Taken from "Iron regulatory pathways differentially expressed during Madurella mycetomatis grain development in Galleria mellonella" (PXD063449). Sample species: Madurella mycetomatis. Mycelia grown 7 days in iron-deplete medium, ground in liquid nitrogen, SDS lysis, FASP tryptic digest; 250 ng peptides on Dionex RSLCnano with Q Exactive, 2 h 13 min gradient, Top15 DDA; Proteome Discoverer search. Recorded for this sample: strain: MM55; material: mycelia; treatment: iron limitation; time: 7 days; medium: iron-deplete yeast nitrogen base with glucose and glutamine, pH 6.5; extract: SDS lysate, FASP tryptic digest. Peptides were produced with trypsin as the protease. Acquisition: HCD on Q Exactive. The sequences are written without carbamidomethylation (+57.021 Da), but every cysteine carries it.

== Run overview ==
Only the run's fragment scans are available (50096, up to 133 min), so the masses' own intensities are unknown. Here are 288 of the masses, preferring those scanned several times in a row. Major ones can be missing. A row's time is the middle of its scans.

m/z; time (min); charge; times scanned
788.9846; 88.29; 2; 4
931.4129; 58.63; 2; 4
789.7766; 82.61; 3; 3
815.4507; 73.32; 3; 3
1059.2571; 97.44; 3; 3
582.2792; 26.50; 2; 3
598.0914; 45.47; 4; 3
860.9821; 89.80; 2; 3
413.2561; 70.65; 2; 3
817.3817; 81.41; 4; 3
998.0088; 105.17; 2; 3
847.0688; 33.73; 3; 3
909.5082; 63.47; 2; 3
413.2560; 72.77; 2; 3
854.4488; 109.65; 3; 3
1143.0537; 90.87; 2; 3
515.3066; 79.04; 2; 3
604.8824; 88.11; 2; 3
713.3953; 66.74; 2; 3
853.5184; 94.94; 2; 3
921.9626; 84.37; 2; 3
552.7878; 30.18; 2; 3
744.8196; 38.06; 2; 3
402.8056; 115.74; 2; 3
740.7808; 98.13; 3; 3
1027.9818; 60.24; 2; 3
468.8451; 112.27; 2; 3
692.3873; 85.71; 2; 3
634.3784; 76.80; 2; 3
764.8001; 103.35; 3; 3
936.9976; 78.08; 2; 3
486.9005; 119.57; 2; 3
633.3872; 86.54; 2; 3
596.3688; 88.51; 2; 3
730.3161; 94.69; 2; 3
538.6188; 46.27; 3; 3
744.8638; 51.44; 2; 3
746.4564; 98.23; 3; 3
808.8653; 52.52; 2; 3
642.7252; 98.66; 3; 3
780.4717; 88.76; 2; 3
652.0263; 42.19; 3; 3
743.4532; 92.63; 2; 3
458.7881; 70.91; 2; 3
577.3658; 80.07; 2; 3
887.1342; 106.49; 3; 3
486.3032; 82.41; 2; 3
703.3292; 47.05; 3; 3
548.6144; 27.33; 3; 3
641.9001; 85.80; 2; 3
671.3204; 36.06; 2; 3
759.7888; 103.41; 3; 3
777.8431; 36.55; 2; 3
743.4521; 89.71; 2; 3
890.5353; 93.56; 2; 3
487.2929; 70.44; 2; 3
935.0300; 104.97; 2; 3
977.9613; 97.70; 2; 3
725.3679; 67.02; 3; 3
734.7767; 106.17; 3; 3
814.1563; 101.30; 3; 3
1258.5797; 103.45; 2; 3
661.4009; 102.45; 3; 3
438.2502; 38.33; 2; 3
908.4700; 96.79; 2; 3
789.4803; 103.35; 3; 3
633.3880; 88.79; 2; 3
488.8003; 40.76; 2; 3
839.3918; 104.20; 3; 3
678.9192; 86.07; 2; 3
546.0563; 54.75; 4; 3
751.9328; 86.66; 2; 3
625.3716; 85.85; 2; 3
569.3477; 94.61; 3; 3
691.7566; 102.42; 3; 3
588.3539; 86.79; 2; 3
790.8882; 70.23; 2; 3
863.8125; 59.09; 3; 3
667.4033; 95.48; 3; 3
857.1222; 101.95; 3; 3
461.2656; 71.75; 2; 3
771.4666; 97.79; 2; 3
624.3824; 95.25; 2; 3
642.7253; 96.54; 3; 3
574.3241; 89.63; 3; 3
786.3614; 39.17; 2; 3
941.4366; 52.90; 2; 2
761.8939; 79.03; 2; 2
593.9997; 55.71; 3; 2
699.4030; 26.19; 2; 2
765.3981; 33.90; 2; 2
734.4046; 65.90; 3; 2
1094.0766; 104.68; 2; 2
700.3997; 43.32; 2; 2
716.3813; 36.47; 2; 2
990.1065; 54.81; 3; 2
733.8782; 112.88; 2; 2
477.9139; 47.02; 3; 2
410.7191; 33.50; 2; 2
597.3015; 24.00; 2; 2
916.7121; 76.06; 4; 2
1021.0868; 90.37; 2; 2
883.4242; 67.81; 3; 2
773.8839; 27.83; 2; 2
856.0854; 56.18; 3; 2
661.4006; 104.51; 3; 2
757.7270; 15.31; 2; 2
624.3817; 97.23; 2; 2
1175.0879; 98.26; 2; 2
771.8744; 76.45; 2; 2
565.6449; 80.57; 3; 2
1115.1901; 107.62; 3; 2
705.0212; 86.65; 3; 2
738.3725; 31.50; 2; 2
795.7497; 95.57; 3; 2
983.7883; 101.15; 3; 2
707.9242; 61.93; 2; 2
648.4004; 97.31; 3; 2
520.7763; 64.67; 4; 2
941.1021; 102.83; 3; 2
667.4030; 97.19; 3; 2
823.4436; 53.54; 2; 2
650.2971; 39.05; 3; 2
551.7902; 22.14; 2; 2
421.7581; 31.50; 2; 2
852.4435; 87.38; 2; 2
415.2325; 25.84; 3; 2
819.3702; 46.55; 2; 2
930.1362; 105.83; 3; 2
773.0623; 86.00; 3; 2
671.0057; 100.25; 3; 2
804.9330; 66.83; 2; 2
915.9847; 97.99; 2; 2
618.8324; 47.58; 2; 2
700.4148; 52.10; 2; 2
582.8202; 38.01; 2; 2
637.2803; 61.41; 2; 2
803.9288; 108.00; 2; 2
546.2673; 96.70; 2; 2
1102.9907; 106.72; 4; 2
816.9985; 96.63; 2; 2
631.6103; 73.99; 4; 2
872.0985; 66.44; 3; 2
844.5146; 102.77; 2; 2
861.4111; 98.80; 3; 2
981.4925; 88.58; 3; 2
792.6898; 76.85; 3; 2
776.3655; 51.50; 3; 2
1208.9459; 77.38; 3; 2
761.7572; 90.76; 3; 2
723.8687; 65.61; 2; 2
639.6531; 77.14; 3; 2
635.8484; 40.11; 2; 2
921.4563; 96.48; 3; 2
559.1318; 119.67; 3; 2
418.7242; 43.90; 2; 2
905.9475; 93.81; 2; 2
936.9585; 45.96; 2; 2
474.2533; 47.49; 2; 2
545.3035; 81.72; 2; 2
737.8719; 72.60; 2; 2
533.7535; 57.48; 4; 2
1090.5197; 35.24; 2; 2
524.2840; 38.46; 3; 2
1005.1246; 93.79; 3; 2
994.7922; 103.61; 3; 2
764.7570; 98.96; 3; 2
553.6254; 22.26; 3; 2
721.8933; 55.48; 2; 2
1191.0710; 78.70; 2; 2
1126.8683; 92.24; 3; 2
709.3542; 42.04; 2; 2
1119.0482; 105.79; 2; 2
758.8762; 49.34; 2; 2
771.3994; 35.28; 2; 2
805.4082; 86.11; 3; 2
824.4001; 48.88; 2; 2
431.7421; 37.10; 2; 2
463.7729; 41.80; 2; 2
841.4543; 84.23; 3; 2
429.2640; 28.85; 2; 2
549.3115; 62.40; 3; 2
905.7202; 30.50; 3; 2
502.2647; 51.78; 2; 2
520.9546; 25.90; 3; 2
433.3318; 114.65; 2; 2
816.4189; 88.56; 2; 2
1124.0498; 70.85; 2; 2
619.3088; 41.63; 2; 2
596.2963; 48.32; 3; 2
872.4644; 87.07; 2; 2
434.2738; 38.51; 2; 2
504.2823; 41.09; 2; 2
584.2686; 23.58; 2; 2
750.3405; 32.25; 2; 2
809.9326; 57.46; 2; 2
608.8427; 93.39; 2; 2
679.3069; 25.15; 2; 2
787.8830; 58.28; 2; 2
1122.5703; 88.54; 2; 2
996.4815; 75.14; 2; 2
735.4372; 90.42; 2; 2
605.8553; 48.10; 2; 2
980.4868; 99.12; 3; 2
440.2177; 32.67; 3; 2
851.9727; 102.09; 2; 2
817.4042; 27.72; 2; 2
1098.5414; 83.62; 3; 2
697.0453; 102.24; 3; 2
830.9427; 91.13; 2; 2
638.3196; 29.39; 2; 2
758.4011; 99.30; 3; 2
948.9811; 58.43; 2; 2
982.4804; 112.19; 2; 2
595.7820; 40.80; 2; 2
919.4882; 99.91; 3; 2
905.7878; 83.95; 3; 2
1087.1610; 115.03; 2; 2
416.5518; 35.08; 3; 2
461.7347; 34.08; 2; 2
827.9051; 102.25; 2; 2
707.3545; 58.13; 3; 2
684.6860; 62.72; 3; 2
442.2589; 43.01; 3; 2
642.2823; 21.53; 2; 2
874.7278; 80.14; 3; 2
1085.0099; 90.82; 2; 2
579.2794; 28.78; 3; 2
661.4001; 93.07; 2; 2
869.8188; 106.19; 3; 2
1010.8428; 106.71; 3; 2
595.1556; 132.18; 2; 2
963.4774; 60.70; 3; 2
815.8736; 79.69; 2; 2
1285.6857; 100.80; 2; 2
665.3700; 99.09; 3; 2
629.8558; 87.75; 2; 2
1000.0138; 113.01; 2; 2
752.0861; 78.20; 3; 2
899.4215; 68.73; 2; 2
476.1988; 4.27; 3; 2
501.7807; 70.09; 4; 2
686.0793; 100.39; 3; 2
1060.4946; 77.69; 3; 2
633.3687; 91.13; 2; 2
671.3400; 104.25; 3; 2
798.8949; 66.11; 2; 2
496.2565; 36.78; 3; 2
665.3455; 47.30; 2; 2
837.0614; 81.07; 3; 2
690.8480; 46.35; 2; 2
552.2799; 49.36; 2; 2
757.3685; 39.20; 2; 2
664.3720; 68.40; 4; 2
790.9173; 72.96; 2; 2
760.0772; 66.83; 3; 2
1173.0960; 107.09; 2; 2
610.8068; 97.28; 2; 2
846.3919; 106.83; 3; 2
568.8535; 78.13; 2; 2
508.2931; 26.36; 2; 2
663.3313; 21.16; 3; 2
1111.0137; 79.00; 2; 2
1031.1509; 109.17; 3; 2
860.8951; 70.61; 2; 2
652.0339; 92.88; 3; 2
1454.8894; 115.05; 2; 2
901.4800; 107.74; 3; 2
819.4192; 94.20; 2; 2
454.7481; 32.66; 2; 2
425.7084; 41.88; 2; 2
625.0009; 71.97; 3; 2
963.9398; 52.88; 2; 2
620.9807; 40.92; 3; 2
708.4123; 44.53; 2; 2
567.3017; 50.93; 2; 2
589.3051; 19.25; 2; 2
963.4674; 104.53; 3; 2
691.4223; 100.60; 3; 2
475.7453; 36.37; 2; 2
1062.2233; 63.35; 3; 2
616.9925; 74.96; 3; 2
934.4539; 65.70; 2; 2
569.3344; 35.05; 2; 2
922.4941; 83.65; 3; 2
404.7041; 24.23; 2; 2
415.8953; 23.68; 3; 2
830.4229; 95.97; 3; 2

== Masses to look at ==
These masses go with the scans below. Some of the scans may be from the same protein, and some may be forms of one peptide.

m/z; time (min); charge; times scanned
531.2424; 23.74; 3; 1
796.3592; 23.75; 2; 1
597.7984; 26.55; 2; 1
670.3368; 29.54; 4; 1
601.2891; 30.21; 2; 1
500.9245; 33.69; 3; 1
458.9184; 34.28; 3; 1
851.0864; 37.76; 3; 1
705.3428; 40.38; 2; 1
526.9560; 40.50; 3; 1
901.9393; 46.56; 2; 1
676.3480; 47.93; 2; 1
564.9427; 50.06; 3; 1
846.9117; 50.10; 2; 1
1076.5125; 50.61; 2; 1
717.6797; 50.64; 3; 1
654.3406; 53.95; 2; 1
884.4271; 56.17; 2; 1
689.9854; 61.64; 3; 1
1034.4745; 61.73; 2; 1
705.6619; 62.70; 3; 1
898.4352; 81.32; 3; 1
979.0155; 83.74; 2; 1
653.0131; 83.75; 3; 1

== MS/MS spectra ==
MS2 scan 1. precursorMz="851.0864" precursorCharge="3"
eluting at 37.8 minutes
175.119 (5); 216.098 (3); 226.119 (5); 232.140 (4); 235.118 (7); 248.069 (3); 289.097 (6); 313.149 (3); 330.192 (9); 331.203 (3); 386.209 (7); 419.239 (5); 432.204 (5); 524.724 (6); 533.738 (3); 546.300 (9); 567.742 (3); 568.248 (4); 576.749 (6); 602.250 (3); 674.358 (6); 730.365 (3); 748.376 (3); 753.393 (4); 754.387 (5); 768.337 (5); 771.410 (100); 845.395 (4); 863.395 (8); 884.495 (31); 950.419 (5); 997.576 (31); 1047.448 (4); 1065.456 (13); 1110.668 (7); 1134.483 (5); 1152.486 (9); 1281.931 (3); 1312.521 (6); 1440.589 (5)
Fragment ions: 175.119 = y1 +R; 232.140 = y2 +G; 546.300 = y5 +SQV; 674.358 = y6 +Q; 771.410 = y7 +P; 386.209 = y7^2; 884.495 = y8 +I; 997.576 = y9 +I; 1110.668 = y10 +L; 235.118 = b2 +HP; 419.239 = b4 +LA; 748.376 = b7 +NTN; 863.395 = b8 +D; 432.204 = b8^2; 950.419 = b9 +S; 1065.456 = b10 +D; 1152.486 = b11 +S; 576.749 = b11^2; 1312.521 = b12 +C; 1440.589 = b13 +Q; 753.393 = y7-H2O; 754.387 = y7-NH3; 330.192 = b3-H2O; 730.365 = b7-H2O; 845.395 = b8-H2O; 1047.448 = b10-H2O; 524.724 = b10-NH3^2; 1134.483 = b11-H2O; 567.742 = b11-H2O^2; 768.337 = b14-H2O^2; 216.098 = int(NT); 226.119 = int(PQ); 248.069 = int(SC); 289.097 = int(CQ); 313.149 = int(PQS); 568.248 = b11-H2O^2 iso1
Call: HPLANTNDSDSCQLIIPQSQVGR with an M+1 precursor
Estimated confidence: 0.99
From: Rab GDP dissociation inhibitor (MMYC01_210451, A0A175VNN4)

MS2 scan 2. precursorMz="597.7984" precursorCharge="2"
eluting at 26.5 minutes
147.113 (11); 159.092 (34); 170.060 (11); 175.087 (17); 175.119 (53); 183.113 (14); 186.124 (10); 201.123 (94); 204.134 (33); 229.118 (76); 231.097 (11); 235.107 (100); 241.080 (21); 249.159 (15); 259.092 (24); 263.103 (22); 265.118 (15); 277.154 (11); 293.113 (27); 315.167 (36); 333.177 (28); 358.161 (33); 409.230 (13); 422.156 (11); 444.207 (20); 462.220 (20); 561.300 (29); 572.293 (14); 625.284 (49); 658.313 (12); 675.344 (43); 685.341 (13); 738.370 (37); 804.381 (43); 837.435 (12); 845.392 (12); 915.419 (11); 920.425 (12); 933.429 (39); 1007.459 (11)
Fragment ions: 147.113 = y1 +K; 204.134 = y2 +G; 333.177 = y3 +E; 462.220 = y4 +E; 625.284 = y5 +Y; 738.370 = y6 +I; 837.435 = y7 +V; 229.118 = b2 +VE; 358.161 = b3 +E; 186.124 = y2-H2O; 315.167 = y3-H2O; 444.207 = y4-H2O; 201.123 = a2; 231.097 = int(EE-CO); 241.080 = int(EE-H2O); 249.159 = int(IY-CO); 259.092 = int(EE); 265.118 = int(YE-CO); 277.154 = int(IY); 293.113 = int(YE); 422.156 = int(YEE)
Call: VEEVIYEEGK
Estimated confidence: 0.99
From: Rab GDP dissociation inhibitor (MMYC01_210451, A0A175VNN4)

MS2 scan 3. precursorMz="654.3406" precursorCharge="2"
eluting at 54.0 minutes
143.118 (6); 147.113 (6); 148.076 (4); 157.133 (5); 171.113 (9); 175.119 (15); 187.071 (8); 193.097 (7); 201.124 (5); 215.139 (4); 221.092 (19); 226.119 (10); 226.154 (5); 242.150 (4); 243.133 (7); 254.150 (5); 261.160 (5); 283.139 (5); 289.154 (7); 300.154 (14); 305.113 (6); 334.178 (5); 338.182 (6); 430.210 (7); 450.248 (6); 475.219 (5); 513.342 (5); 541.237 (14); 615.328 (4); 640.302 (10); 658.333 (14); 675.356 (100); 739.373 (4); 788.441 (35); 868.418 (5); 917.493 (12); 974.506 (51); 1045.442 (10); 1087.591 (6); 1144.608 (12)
Fragment ions: 175.119 = y1 +R; 450.248 = y4 +GFA; 675.356 = y6 +PQ; 338.182 = y6^2; 788.441 = y7 +L; 974.506 = y9 +GE; 1087.591 = y10 +L; 1144.608 = y11 +G; 221.092 = b2 +YG; 334.178 = b3 +L; 658.333 = y6-NH3; 193.097 = a2; 143.118 = int(GL-CO); 171.113 = int(GL); 187.071 = int(GE); 215.139 = int(EL-CO); 226.119 = int(PQ); 243.133 = int(EL); 283.139 = int(PQG); 300.154 = int(LGE); 430.210 = int(PQGF)
Call: YGLGELPQGFAR
Estimated confidence: 0.99
From: Rab GDP dissociation inhibitor (MMYC01_210451, A0A175VNN4)

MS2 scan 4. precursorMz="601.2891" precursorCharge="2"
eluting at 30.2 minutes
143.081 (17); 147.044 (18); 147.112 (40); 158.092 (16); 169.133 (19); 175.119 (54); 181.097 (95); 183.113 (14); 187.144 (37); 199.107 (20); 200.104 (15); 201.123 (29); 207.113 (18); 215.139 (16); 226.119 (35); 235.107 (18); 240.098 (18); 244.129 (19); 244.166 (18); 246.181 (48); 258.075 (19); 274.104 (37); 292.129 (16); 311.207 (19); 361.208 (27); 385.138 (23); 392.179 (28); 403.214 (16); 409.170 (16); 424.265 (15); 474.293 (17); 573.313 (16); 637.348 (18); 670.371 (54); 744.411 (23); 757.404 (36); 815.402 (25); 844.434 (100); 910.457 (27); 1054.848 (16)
Fragment ions: 147.112 = y1 +K; 246.181 = y2 +V; 361.208 = y3 +D; 474.293 = y4 +L; 910.457 = y8; 292.129 = b2 +YQ
Call: YQSDAYLDVK
Estimated confidence: 0.99
From: Rab GDP dissociation inhibitor (MMYC01_210451, A0A175VNN4)

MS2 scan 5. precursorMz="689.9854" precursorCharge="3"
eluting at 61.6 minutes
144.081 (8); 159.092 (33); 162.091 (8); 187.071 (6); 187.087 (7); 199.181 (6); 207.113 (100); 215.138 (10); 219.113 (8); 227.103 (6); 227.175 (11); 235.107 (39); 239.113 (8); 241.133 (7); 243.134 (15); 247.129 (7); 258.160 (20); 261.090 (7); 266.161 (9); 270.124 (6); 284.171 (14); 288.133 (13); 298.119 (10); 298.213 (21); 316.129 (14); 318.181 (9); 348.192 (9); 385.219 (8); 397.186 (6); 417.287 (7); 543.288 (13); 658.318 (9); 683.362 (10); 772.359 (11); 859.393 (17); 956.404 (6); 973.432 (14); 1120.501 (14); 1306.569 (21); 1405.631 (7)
Fragment ions: 284.171 = y2 +HK; 385.219 = y3 +T; 543.288 = y5 +SA; 658.318 = y6 +D; 772.359 = y7 +N; 859.393 = y8 +S; 973.432 = y9 +N; 1120.501 = y10 +F; 1306.569 = y12 +GE; 1405.631 = y13 +V; 235.107 = b2 +SF; 348.192 = b3 +I; 266.161 = y2-H2O; 956.404 = y9-NH3; 207.113 = a2; 187.071 = int(GE); 215.138 = int(IE-CO); 239.113 = int(TH); 243.134 = int(IE); 288.133 = int(EW-CO); 298.119 = int(EW-H2O); 316.129 = int(EW); 397.186 = int(SATH); 159.092 = Imm-W
Call: SFIEWVGEFNSNDSATHK
Estimated confidence: 0.99
From: Rab GDP dissociation inhibitor (MMYC01_210451, A0A175VNN4)

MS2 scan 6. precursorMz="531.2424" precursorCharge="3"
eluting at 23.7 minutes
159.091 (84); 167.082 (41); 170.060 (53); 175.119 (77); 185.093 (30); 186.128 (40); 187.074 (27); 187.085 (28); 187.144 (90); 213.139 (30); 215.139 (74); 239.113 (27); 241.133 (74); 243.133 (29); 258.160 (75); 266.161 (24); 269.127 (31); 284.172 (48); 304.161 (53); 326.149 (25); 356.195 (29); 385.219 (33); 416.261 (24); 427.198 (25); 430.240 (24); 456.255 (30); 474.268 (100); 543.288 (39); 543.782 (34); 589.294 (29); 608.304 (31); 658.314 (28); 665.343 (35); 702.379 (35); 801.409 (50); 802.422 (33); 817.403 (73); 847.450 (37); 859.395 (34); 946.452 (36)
Compared with scan 5, this peptide measures about 476.23 Da lighter. The peaks in common include that scan's y2, y3, y5, y6 and y8.
Fragment ions: 284.172 = y2 +HK; 385.219 = y3 +T; 456.255 = y4 +A; 543.288 = y5 +S; 658.314 = y6 +D; 859.395 = y8 +SN; 266.161 = y2-H2O; 258.160 = a2; 159.091 = Imm-W
Call: WVGEFNSNDSATHK
Estimated confidence: 0.90
From: Rab GDP dissociation inhibitor (MMYC01_210451, A0A175VNN4)

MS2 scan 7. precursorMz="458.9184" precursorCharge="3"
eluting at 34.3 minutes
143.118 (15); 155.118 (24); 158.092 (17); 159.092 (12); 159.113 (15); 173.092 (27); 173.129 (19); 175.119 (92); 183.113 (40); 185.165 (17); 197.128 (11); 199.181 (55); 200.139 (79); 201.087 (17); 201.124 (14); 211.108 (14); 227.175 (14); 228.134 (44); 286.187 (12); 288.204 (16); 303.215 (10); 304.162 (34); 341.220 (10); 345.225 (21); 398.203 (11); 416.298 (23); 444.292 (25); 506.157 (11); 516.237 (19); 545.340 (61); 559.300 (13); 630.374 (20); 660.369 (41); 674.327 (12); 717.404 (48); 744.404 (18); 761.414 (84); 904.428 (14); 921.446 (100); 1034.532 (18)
Fragment ions: 175.119 = y1 +R; 303.215 = y2 +K; 416.298 = y3 +L; 545.340 = y4 +E; 660.369 = y5 +D; 761.414 = y6 +T; 921.446 = y7 +C; 1034.532 = y8 +L; 227.175 = b2 +IL; 341.220 = b3 +N; 158.092 = y1-NH3; 286.187 = y2-NH3; 200.139 = y3-NH3^2; 904.428 = y7-NH3; 199.181 = a2; 228.134 = int(LN); 506.157 = int(CTDE)
Call: ILNLCTDELKR
Estimated confidence: 0.99
From: Proteasome subunit beta (MMYC01_206607, A0A175VWG0)

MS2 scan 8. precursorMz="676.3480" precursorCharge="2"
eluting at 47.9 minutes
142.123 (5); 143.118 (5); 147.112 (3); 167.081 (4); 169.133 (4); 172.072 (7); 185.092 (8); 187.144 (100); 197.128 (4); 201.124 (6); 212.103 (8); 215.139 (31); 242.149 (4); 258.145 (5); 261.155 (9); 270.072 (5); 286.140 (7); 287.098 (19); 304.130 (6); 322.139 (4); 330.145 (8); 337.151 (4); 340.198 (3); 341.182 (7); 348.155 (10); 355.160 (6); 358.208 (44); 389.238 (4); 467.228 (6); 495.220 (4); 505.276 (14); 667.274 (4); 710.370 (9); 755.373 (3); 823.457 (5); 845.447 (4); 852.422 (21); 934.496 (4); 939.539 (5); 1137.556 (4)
Fragment ions: 147.112 = y1 +K; 261.155 = y2 +N; 358.208 = y3 +P; 505.276 = y4 +F; 755.373 = y6 +SY; 852.422 = y7 +P; 1137.556 = y10 +LGD; 215.139 = b2 +TI; 340.198 = y3-H2O; 341.182 = y3-NH3; 197.128 = b2-H2O; 187.144 = a2; 167.081 = int(PS-H2O); 185.092 = int(PS); 212.103 = int(PN); 286.140 = int(LGD); 330.145 = int(PSY-H2O); 348.155 = int(PSY); 495.220 = int(PSYF)
Call: TILGDPSYFPNK
Estimated confidence: 0.99
From: Rab GDP dissociation inhibitor (MMYC01_210451, A0A175VNN4)

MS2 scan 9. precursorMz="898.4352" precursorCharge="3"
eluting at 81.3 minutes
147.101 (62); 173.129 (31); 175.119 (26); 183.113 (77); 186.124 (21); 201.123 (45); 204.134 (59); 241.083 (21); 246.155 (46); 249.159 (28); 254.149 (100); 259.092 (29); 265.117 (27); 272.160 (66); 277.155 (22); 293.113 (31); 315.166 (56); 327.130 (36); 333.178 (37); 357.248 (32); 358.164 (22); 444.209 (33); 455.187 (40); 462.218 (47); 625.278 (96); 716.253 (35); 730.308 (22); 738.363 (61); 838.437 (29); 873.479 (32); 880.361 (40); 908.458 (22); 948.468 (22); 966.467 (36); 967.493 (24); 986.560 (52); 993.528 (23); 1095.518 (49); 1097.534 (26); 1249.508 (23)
Relative to scan 2, the neutral mass is about 1498.70 Da heavier. The peaks in common include scan 2's y2, y3, y4, y5 and y6.
Fragment ions: 204.134 = y2 +GK; 333.178 = y3 +E; 462.218 = y4 +E; 625.278 = y5 +Y; 738.363 = y6 +I; 966.467 = y8 +EV; 1095.518 = y9 +E; 201.123 = b2 +LS; 272.160 = b3 +A; 186.124 = y2-H2O; 315.166 = y3-H2O; 444.209 = y4-H2O; 948.468 = y8-H2O; 183.113 = b2-H2O; 254.149 = b3-H2O; 908.458 = b9-H2O; 173.129 = a2; 241.083 = int(EE-H2O); 249.159 = int(IY-CO); 259.092 = int(EE); 265.117 = int(TY); 277.155 = int(IY); 293.113 = int(YE)
Call: LSAIYGGTYMLNTNVEEVIYEEGK
Estimated confidence: 0.90
From: Rab GDP dissociation inhibitor (MMYC01_210451, A0A175VNN4)

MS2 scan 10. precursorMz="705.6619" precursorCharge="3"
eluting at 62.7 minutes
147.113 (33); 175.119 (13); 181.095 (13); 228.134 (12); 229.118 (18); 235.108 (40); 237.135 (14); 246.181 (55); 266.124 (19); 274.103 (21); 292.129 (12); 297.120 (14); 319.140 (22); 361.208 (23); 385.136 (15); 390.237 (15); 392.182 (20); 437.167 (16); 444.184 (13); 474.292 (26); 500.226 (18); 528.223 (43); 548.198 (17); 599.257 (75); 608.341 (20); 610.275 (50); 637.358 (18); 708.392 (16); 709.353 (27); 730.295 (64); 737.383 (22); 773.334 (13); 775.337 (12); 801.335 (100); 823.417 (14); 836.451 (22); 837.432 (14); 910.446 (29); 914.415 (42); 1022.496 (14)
Compared with scan 4, the neutral mass is about 913.40 Da heavier. The peaks in common include scan 4's y1, y2, y3, y4 and y8.
Fragment ions: 147.113 = y1 +K; 246.181 = y2 +V; 361.208 = y3 +D; 474.292 = y4 +L; 637.358 = y5 +Y; 708.392 = y6 +A; 823.417 = y7 +D; 910.446 = y8 +S; 528.223 = b5; 599.257 = b6 +A; 730.295 = b7 +M; 801.335 = b8 +A; 914.415 = b9 +L; 235.108 = a2; 500.226 = a5; 773.334 = a8; 229.118 = int(LD); 266.124 = int(AGH); 274.103 = int(SDA); 292.129 = int(YQ); 392.182 = int(YLD); 437.167 = int(SDAY)
Call: DFAGHAMALYQSDAYLDVK
Estimated confidence: 0.90
From: Rab GDP dissociation inhibitor (MMYC01_210451, A0A175VNN4)

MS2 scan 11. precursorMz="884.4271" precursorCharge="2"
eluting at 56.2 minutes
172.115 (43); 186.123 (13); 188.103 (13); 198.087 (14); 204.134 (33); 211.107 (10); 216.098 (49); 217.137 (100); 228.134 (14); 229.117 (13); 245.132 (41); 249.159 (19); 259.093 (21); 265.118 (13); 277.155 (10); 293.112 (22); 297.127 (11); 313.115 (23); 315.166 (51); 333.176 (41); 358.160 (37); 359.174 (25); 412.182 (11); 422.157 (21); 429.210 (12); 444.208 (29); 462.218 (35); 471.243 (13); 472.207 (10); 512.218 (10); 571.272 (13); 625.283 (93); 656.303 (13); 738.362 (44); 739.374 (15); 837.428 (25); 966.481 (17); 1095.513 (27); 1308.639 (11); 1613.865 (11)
Compared with scan 2, the neutral mass is about 573.26 Da heavier. Recurring here: that scan's y2, y3, y4, y5, y6 and y7.
Fragment ions: 204.134 = y2 +GK; 333.176 = y3 +E; 462.218 = y4 +E; 625.283 = y5 +Y; 738.362 = y6 +I; 837.428 = y7 +V; 966.481 = y8 +E; 1095.513 = y9 +E; 1308.639 = y11 +NV; 245.132 = b2 +ML; 359.174 = b3 +N; 186.123 = y2-H2O; 315.166 = y3-H2O; 444.208 = y4-H2O; 656.303 = b6-NH3; 217.137 = a2; 188.103 = int(NT-CO); 198.087 = int(NT-H2O); 211.107 = int(VE-H2O); 216.098 = int(NT); 228.134 = int(LN); 229.117 = int(VE); 249.159 = int(IY-CO); 259.093 = int(EE); 265.118 = int(YE-CO); 277.155 = int(IY); 293.112 = int(YE); 358.160 = int(VEE); 422.157 = int(YEE); 429.210 = int(NTNV); 471.243 = int(EEVI); 472.207 = int(NVEE)
Call: MLNTNVEEVIYEEGK
Estimated confidence: 0.99
From: Rab GDP dissociation inhibitor (MMYC01_210451, A0A175VNN4)

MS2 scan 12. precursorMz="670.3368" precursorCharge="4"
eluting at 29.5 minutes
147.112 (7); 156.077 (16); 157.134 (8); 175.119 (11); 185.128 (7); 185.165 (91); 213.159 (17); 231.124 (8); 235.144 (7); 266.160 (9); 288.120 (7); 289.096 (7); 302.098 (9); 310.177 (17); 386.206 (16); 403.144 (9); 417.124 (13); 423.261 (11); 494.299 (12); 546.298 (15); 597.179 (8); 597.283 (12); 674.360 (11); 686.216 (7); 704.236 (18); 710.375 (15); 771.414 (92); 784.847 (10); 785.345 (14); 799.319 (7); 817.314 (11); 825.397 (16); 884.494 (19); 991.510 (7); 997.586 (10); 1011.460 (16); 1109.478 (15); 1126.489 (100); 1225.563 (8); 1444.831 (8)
Fragment ions: 175.119 = y1 +R; 546.298 = y5; 674.360 = y6 +Q; 771.414 = y7 +P; 386.206 = y7^2; 884.494 = y8 +I; 997.586 = y9 +I; 266.160 = b2 +KH; 991.510 = b9; 597.283 = b11^2 +SD; 784.847 = b14^2 +SCQ; 785.345 = b14^2 iso1
Call: KHPLANTNDSDSCQLIIPQSQVGR
Estimated confidence: 0.90
From: Rab GDP dissociation inhibitor (MMYC01_210451, A0A175VNN4)

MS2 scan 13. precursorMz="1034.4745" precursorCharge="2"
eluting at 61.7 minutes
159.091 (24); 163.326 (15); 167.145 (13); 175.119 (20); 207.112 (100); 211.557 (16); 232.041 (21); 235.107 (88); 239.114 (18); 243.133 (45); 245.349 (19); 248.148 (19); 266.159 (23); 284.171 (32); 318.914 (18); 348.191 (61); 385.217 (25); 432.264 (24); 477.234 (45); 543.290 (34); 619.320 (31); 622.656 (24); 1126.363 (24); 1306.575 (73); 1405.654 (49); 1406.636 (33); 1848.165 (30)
The same neutral mass as scan 5, in a different charge state and at about the same time. Shared peaks include that scan's b2, b3, y2, y3, y5, y12 and y13.
Fragment ions: 284.171 = y2 +HK; 385.217 = y3 +T; 543.290 = y5 +SA; 1306.575 = y12; 1405.654 = y13 +V; 235.107 = b2 +SF; 348.191 = b3 +I; 477.234 = b4 +E; 266.159 = y2-H2O; 207.112 = a2; 239.114 = int(TH); 243.133 = int(IE); 159.091 = Imm-W
Call: SFIEWVGEFNSNDSATHK
Estimated confidence: 0.90
From: Rab GDP dissociation inhibitor (MMYC01_210451, A0A175VNN4)

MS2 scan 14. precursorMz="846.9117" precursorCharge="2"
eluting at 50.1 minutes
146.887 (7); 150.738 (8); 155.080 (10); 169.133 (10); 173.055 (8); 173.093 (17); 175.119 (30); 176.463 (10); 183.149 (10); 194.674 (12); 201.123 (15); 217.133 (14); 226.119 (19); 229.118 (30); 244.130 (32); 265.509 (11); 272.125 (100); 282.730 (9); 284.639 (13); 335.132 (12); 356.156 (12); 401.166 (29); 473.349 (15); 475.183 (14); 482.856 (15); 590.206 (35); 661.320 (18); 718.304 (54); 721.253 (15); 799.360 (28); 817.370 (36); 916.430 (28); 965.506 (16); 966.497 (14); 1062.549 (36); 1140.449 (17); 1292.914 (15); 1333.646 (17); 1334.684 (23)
Fragment ions: 473.349 = y4; 965.506 = y8; 1062.549 = y9 +P; 173.055 = b2 +DG; 272.125 = b3 +V; 244.130 = a3; 475.183 = int(PFDD); 590.206 = int(PFDDD); 718.304 = int(PFDDDK)
Call: DGVVEMPFDDDKVVK
Estimated confidence: 0.90
From: Proteasome subunit beta (MMYC01_206607, A0A175VWG0)

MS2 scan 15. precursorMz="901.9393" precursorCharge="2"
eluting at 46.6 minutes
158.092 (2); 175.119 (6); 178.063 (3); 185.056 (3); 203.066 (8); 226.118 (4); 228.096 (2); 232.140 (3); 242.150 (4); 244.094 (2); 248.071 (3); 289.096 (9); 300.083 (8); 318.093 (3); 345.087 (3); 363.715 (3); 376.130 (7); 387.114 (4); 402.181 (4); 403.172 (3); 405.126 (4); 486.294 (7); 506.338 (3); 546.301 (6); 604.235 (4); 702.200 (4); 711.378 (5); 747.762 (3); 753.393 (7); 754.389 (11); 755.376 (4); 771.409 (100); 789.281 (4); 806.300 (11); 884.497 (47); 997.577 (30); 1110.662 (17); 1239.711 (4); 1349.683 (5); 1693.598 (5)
Relative to scan 12, this peptide measures about 875.45 Da lighter. The peaks in common include that scan's y1, y5, y7, y8 and y9.
Fragment ions: 175.119 = y1 +R; 232.140 = y2 +G; 546.301 = y5 +SQV; 771.409 = y7 +PQ; 884.497 = y8 +I; 997.577 = y9 +I; 1110.662 = y10 +L; 203.066 = b2 +DS; 318.093 = b3 +D; 405.126 = b4 +S; 806.300 = b7 +CQL; 158.092 = y1-NH3; 754.389 = y7-NH3; 185.056 = b2-H2O; 300.083 = b3-H2O; 387.114 = b4-H2O; 226.118 = int(PQ); 242.150 = int(QL); 248.071 = int(SC); 289.096 = int(CQ); 376.130 = int(SCQ); 402.181 = int(CQL)
Call: DSDSCQLIIPQSQVGR
Estimated confidence: 0.99
From: Rab GDP dissociation inhibitor (MMYC01_210451, A0A175VNN4)

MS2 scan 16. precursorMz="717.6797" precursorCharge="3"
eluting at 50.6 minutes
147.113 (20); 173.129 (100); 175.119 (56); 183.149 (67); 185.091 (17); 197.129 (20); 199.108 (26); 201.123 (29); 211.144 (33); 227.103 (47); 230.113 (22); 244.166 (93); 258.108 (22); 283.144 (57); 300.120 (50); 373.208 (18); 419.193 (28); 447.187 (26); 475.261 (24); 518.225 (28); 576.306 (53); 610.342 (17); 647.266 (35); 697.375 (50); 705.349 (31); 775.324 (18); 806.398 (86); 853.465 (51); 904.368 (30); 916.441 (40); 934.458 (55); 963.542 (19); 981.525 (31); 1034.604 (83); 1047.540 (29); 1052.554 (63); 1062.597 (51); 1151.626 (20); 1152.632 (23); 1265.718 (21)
Fragment ions: 175.119 = y1 +R; 475.261 = y4 +QTA; 576.306 = y5 +T; 705.349 = y6 +E; 806.398 = y7 +T; 934.458 = y8 +Q; 1047.540 = y9 +I; 201.123 = b2 +TV; 916.441 = y8-H2O; 173.129 = a2; 300.120 = int(PSD); 447.187 = int(PSDF); 518.225 = int(PSDFA); 647.266 = int(PSDFAE)
Call: TVPSDFAEQEIQTETQTAR
Estimated confidence: 0.90
From: Mitochondrial outer membrane protein OM14 C-terminal domain-containing protein (MMYC01_210485, A0A175VN60)
Further peaks fit a co-eluting peptide: YFSEGDSVLVAQGVSGAVAHR/3 at m/z 717.03, with 610.342 = y6; 697.375 = y7; 853.465 = y9; 981.525 = y10; 1052.554 = y11; 1151.626 = y12

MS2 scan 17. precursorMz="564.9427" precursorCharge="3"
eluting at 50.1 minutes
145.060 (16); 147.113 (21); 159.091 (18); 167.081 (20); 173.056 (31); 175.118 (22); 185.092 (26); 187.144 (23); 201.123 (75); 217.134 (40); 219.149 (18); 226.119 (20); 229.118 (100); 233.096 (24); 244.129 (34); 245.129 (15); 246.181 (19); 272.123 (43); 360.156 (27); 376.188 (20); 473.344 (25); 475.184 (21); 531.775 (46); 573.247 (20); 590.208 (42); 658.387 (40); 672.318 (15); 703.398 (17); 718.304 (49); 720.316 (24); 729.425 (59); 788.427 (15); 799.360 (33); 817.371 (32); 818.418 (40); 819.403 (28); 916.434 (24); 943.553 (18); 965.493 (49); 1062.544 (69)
The same neutral mass as scan 14, at another charge and at about the same time. Recurring here: that scan's b2, b3, y4, y8 and y9.
Fragment ions: 147.113 = y1 +K; 246.181 = y2 +V; 473.344 = y4 +KV; 703.398 = y6 +DD; 818.418 = y7 +D; 965.493 = y8 +F; 1062.544 = y9 +P; 531.775 = y9^2; 173.056 = b2 +DG; 272.123 = b3 +V; 145.060 = a2; 244.129 = a3; 360.156 = int(VEM); 475.184 = int(PFDD); 590.208 = int(PFDDD); 718.304 = int(PFDDDK)
Call: DGVVEMPFDDDKVVK
Estimated confidence: 0.99
From: Proteasome subunit beta (MMYC01_206607, A0A175VWG0)

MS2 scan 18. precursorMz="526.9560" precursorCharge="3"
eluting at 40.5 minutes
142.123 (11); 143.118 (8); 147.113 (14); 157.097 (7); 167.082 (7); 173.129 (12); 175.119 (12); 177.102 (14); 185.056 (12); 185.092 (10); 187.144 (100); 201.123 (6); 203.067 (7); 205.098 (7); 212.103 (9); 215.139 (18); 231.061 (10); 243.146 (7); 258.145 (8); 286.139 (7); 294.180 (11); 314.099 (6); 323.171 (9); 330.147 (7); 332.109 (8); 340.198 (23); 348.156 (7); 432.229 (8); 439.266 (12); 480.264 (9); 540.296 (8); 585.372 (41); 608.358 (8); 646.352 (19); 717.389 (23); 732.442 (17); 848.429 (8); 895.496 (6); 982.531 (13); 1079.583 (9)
Relative to scan 8, this peptide measures about 227.16 Da heavier. Shared peaks include that scan's b2 and y1. Shifted by that mass: scan 8's y3 to 585.372 (y5 here), y4 to 732.442 (y6 here), y6 to 982.531 (y8 here), y7 to 1079.583 (y9 here).
Fragment ions: 147.113 = y1 +K; 585.372 = y5; 732.442 = y6 +F; 895.496 = y7 +Y; 982.531 = y8 +S; 1079.583 = y9 +P; 540.296 = y9^2; 215.139 = b2 +TI; 187.144 = a2; 157.097 = int(PS-CO); 167.082 = int(PS-H2O); 185.092 = int(PS); 212.103 = int(PN); 243.146 = int(NK); 286.139 = int(LGD); 330.147 = int(PSY-H2O); 340.198 = int(PNK); 348.156 = int(PSY); 439.266 = int(PNKV)
Call: TILGDPSYFPNKVK
Estimated confidence: 0.99
From: Rab GDP dissociation inhibitor (MMYC01_210451, A0A175VNN4)

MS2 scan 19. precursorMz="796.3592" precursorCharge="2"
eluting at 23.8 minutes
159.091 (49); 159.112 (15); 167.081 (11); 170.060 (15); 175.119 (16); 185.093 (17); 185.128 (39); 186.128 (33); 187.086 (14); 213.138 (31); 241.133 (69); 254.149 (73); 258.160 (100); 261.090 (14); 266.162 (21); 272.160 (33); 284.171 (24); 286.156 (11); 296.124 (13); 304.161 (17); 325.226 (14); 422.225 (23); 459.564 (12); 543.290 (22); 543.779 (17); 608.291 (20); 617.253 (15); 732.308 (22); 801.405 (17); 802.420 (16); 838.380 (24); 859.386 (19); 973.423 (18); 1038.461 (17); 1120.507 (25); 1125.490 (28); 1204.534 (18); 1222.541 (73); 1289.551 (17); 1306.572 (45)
Same neutral mass as scan 6, at another charge and at about the same time. The peaks in common include scan 6's y2, y5 and y8.
Fragment ions: 284.171 = y2 +HK; 543.290 = y5 +SAT; 859.386 = y8 +SND; 973.423 = y9 +N; 1120.507 = y10 +F; 1306.572 = y12 +GE; 286.156 = b2 +WV; 266.162 = y2-H2O; 1289.551 = y12-NH3; 258.160 = a2; 159.091 = Imm-W
Call: WVGEFNSNDSATHK
Estimated confidence: 0.90
From: Rab GDP dissociation inhibitor (MMYC01_210451, A0A175VNN4)

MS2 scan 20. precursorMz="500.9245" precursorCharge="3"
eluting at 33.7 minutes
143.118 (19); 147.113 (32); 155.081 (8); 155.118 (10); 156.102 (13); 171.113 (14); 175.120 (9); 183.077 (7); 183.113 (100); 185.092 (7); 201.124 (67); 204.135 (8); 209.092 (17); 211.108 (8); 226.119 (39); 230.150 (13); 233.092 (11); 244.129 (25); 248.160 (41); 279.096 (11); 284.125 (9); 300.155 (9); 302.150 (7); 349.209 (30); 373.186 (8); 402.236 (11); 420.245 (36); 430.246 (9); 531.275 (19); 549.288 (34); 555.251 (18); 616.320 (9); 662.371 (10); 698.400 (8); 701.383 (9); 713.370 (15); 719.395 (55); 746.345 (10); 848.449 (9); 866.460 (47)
Fragment ions: 147.113 = y1 +K; 248.160 = y2 +T; 349.209 = y3 +T; 420.245 = y4 +A; 549.288 = y5 +E; 662.371 = y6 +L; 719.395 = y7 +G; 866.460 = y8 +F; 230.150 = y2-H2O; 402.236 = y4-H2O; 531.275 = y5-H2O; 701.383 = y7-H2O; 848.449 = y8-H2O; 211.108 = b2-H2O; 201.124 = a2; 143.118 = int(GL-CO); 171.113 = int(GL); 244.129 = int(DK); 279.096 = int(YD); 300.155 = int(GLE)
Call: EVYDKFGLEATTK
Estimated confidence: 0.99
From: Rab GDP dissociation inhibitor (MMYC01_210451, A0A175VNN4)

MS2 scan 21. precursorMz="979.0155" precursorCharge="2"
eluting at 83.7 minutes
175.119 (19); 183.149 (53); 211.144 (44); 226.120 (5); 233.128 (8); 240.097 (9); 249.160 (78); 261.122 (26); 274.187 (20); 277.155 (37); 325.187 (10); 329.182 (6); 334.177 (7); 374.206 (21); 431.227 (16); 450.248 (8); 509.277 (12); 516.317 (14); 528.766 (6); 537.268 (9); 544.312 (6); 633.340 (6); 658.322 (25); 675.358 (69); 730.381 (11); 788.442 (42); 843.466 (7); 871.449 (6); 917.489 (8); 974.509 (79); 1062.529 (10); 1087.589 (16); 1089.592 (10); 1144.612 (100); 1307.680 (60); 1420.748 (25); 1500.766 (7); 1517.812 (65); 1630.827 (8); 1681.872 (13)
Relative to scan 3, the neutral mass is about 649.35 Da heavier. Recurring here: scan 3's y1, y4, y6, y7, y9, y10 and y11.
Fragment ions: 175.119 = y1 +R; 450.248 = y4 +GFA; 675.358 = y6 +PQ; 788.442 = y7 +L; 917.489 = y8 +E; 974.509 = y9 +G; 1087.589 = y10 +L; 1144.612 = y11 +G; 1307.680 = y12 +Y; 1420.748 = y13 +L; 1517.812 = y14 +P; 277.155 = b2 +YI; 537.268 = b4 +YP; 249.160 = a2; 509.277 = a4; 183.149 = int(PL-CO); 211.144 = int(PL); 226.120 = int(PQ); 233.128 = int(YP-CO); 261.122 = int(YP); 334.177 = int(LYG); 374.206 = int(IYP); 431.227 = int(PLYG); 544.312 = int(PLYGL)
Call: YIYPLYGLGELPQGFAR
Estimated confidence: 0.99
From: Rab GDP dissociation inhibitor (MMYC01_210451, A0A175VNN4)

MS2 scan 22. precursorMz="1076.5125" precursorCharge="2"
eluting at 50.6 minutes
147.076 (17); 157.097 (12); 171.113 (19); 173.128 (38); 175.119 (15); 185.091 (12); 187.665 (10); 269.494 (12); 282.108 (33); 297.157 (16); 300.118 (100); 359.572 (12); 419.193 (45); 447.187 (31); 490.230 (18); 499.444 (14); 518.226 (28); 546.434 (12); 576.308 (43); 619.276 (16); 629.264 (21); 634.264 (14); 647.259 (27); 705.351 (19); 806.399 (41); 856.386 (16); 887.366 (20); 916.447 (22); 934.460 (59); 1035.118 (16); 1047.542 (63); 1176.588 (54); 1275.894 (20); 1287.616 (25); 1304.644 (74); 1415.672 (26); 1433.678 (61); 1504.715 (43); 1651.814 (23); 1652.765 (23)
Fragment ions: 175.119 = y1 +R; 576.308 = y5; 705.351 = y6 +E; 806.399 = y7 +T; 934.460 = y8 +Q; 1047.542 = y9 +I; 1176.588 = y10 +E; 1304.644 = y11 +Q; 1433.678 = y12 +E; 1504.715 = y13 +A; 916.447 = y8-H2O; 1287.616 = y11-NH3; 1415.672 = y12-H2O; 173.128 = a2; 157.097 = int(PS-CO); 185.091 = int(PS); 282.108 = int(PSD-H2O); 300.118 = int(PSD); 447.187 = int(PSDF); 518.226 = int(PSDFA)
Call: TVPSDFAEQEIQTETQTAR with an M+1 precursor
Estimated confidence: 0.99
From: Mitochondrial outer membrane protein OM14 C-terminal domain-containing protein (MMYC01_210485, A0A175VN60)

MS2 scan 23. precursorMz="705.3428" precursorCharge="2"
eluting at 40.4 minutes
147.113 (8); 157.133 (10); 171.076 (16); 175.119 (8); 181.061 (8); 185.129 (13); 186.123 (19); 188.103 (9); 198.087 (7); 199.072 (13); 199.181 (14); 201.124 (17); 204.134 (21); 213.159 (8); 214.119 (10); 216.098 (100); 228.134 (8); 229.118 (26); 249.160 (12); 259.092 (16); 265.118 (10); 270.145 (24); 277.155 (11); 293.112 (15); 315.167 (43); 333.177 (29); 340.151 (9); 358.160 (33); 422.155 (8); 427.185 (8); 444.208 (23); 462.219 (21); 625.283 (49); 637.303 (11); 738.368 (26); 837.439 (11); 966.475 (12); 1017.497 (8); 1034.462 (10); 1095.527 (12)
Relative to scan 2, this peptide measures about 215.09 Da heavier. Recurring here: scan 2's y1, y2, y3, y4, y5, y6 and y7. Moved by the same mass: that scan's b2 to 444.208 (b4 here).
Fragment ions: 147.113 = y1 +K; 204.134 = y2 +G; 333.177 = y3 +E; 462.219 = y4 +E; 625.283 = y5 +Y; 738.368 = y6 +I; 837.439 = y7 +V; 966.475 = y8 +E; 1095.527 = y9 +E; 216.098 = b2 +TN; 315.167 = b3 +V; 444.208 = b4 +E; 186.123 = y2-H2O; 198.087 = b2-H2O; 199.072 = b2-NH3; 427.185 = b4-NH3; 188.103 = a2; 201.124 = int(VE-CO); 213.159 = int(VI); 214.119 = int(NV); 229.118 = int(VE); 249.160 = int(IY-CO); 259.092 = int(EE); 265.118 = int(YE-CO); 277.155 = int(IY); 293.112 = int(YE); 340.151 = int(VEE-H2O); 358.160 = int(VEE); 422.155 = int(YEE)
Call: TNVEEVIYEEGK
Estimated confidence: 0.99
From: Rab GDP dissociation inhibitor (MMYC01_210451, A0A175VNN4)

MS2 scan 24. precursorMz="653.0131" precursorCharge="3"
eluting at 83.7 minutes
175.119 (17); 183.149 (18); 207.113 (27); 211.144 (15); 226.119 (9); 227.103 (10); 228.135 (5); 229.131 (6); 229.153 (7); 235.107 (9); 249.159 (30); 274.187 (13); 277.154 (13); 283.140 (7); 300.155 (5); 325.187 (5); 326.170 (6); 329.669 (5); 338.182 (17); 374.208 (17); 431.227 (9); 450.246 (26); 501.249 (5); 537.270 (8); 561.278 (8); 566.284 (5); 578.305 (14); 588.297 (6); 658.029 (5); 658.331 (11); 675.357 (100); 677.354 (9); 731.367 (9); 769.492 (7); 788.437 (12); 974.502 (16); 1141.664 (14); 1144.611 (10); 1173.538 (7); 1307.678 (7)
The same neutral mass as scan 21, in a different charge state and at about the same time. Recurring here: scan 21's b4, y1, y4, y6, y7, y9, y11 and y12.
Fragment ions: 175.119 = y1 +R; 450.246 = y4 +GFA; 578.305 = y5 +Q; 675.357 = y6 +P; 338.182 = y6^2; 788.437 = y7 +L; 974.502 = y9 +GE; 1144.611 = y11 +GL; 1307.678 = y12 +Y; 277.154 = b2 +YI; 537.270 = b4 +YP; 229.131 = y2-NH3; 561.278 = y5-NH3; 658.331 = y6-NH3; 329.669 = y6-NH3^2; 249.159 = a2; 183.149 = int(PL-CO); 211.144 = int(PL); 226.119 = int(PQ); 228.135 = int(GLG); 283.140 = int(PQG); 300.155 = int(LGE); 374.208 = int(IYP); 431.227 = int(PLYG); 501.249 = int(PQGFA)
Call: YIYPLYGLGELPQGFAR
Estimated confidence: 0.99
From: Rab GDP dissociation inhibitor (MMYC01_210451, A0A175VNN4)

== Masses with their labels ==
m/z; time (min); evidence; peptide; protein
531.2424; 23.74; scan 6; WVGEFNSNDSATHK; Rab GDP dissociation inhibitor (A0A175VNN4)
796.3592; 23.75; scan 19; WVGEFNSNDSATHK; Rab GDP dissociation inhibitor (A0A175VNN4)
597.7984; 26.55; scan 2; VEEVIYEEGK; Rab GDP dissociation inhibitor (A0A175VNN4)
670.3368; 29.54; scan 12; KHPLANTNDSDSCQLIIPQSQVGR; Rab GDP dissociation inhibitor (A0A175VNN4)
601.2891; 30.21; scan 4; YQSDAYLDVK; Rab GDP dissociation inhibitor (A0A175VNN4)
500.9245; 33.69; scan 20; EVYDKFGLEATTK; Rab GDP dissociation inhibitor (A0A175VNN4)
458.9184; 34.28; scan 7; ILNLCTDELKR; Proteasome subunit beta (A0A175VWG0)
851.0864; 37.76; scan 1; HPLANTNDSDSCQLIIPQSQVGR with an M+1 precursor; Rab GDP dissociation inhibitor (A0A175VNN4)
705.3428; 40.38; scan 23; TNVEEVIYEEGK; Rab GDP dissociation inhibitor (A0A175VNN4)
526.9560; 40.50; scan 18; TILGDPSYFPNKVK; Rab GDP dissociation inhibitor (A0A175VNN4)
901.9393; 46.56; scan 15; DSDSCQLIIPQSQVGR; Rab GDP dissociation inhibitor (A0A175VNN4)
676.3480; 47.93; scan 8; TILGDPSYFPNK; Rab GDP dissociation inhibitor (A0A175VNN4)
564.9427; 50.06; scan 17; DGVVEMPFDDDKVVK; Proteasome subunit beta (A0A175VWG0)
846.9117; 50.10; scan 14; DGVVEMPFDDDKVVK; Proteasome subunit beta (A0A175VWG0)
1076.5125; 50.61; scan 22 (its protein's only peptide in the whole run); TVPSDFAEQEIQTETQTAR with an M+1 precursor; Mitochondrial outer membrane protein OM14 C-terminal domain-containing protein (A0A175VN60) (rests on one peptide)
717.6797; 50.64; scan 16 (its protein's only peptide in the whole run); TVPSDFAEQEIQTETQTAR; Mitochondrial outer membrane protein OM14 C-terminal domain-containing protein (A0A175VN60) (rests on one peptide)
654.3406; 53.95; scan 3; YGLGELPQGFAR; Rab GDP dissociation inhibitor (A0A175VNN4)
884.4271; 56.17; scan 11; MLNTNVEEVIYEEGK; Rab GDP dissociation inhibitor (A0A175VNN4)
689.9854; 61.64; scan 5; SFIEWVGEFNSNDSATHK; Rab GDP dissociation inhibitor (A0A175VNN4)
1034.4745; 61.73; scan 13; SFIEWVGEFNSNDSATHK; Rab GDP dissociation inhibitor (A0A175VNN4)
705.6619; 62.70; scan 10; DFAGHAMALYQSDAYLDVK; Rab GDP dissociation inhibitor (A0A175VNN4)
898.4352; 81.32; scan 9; LSAIYGGTYMLNTNVEEVIYEEGK; Rab GDP dissociation inhibitor (A0A175VNN4)
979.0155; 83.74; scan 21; YIYPLYGLGELPQGFAR; Rab GDP dissociation inhibitor (A0A175VNN4)
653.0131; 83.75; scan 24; YIYPLYGLGELPQGFAR; Rab GDP dissociation inhibitor (A0A175VNN4)

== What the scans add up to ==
- Scans 1, 2, 3, 4, 5, 6, 8, 9, 10, 11, 12, 13, 15, 18, 19, 20, 21, 23 and 24: 16 peptides of Rab GDP dissociation inhibitor (MMYC01_210451, A0A175VNN4). These scans cover residues 152-169, 180-211, 236-276, 299-312 and 325-348 of its 350 residues.
- Scans 7, 14 and 17: 2 peptides of Proteasome subunit beta (MMYC01_206607, A0A175VWG0). These scans cover residues 169-179 and 196-210 of its 212 residues.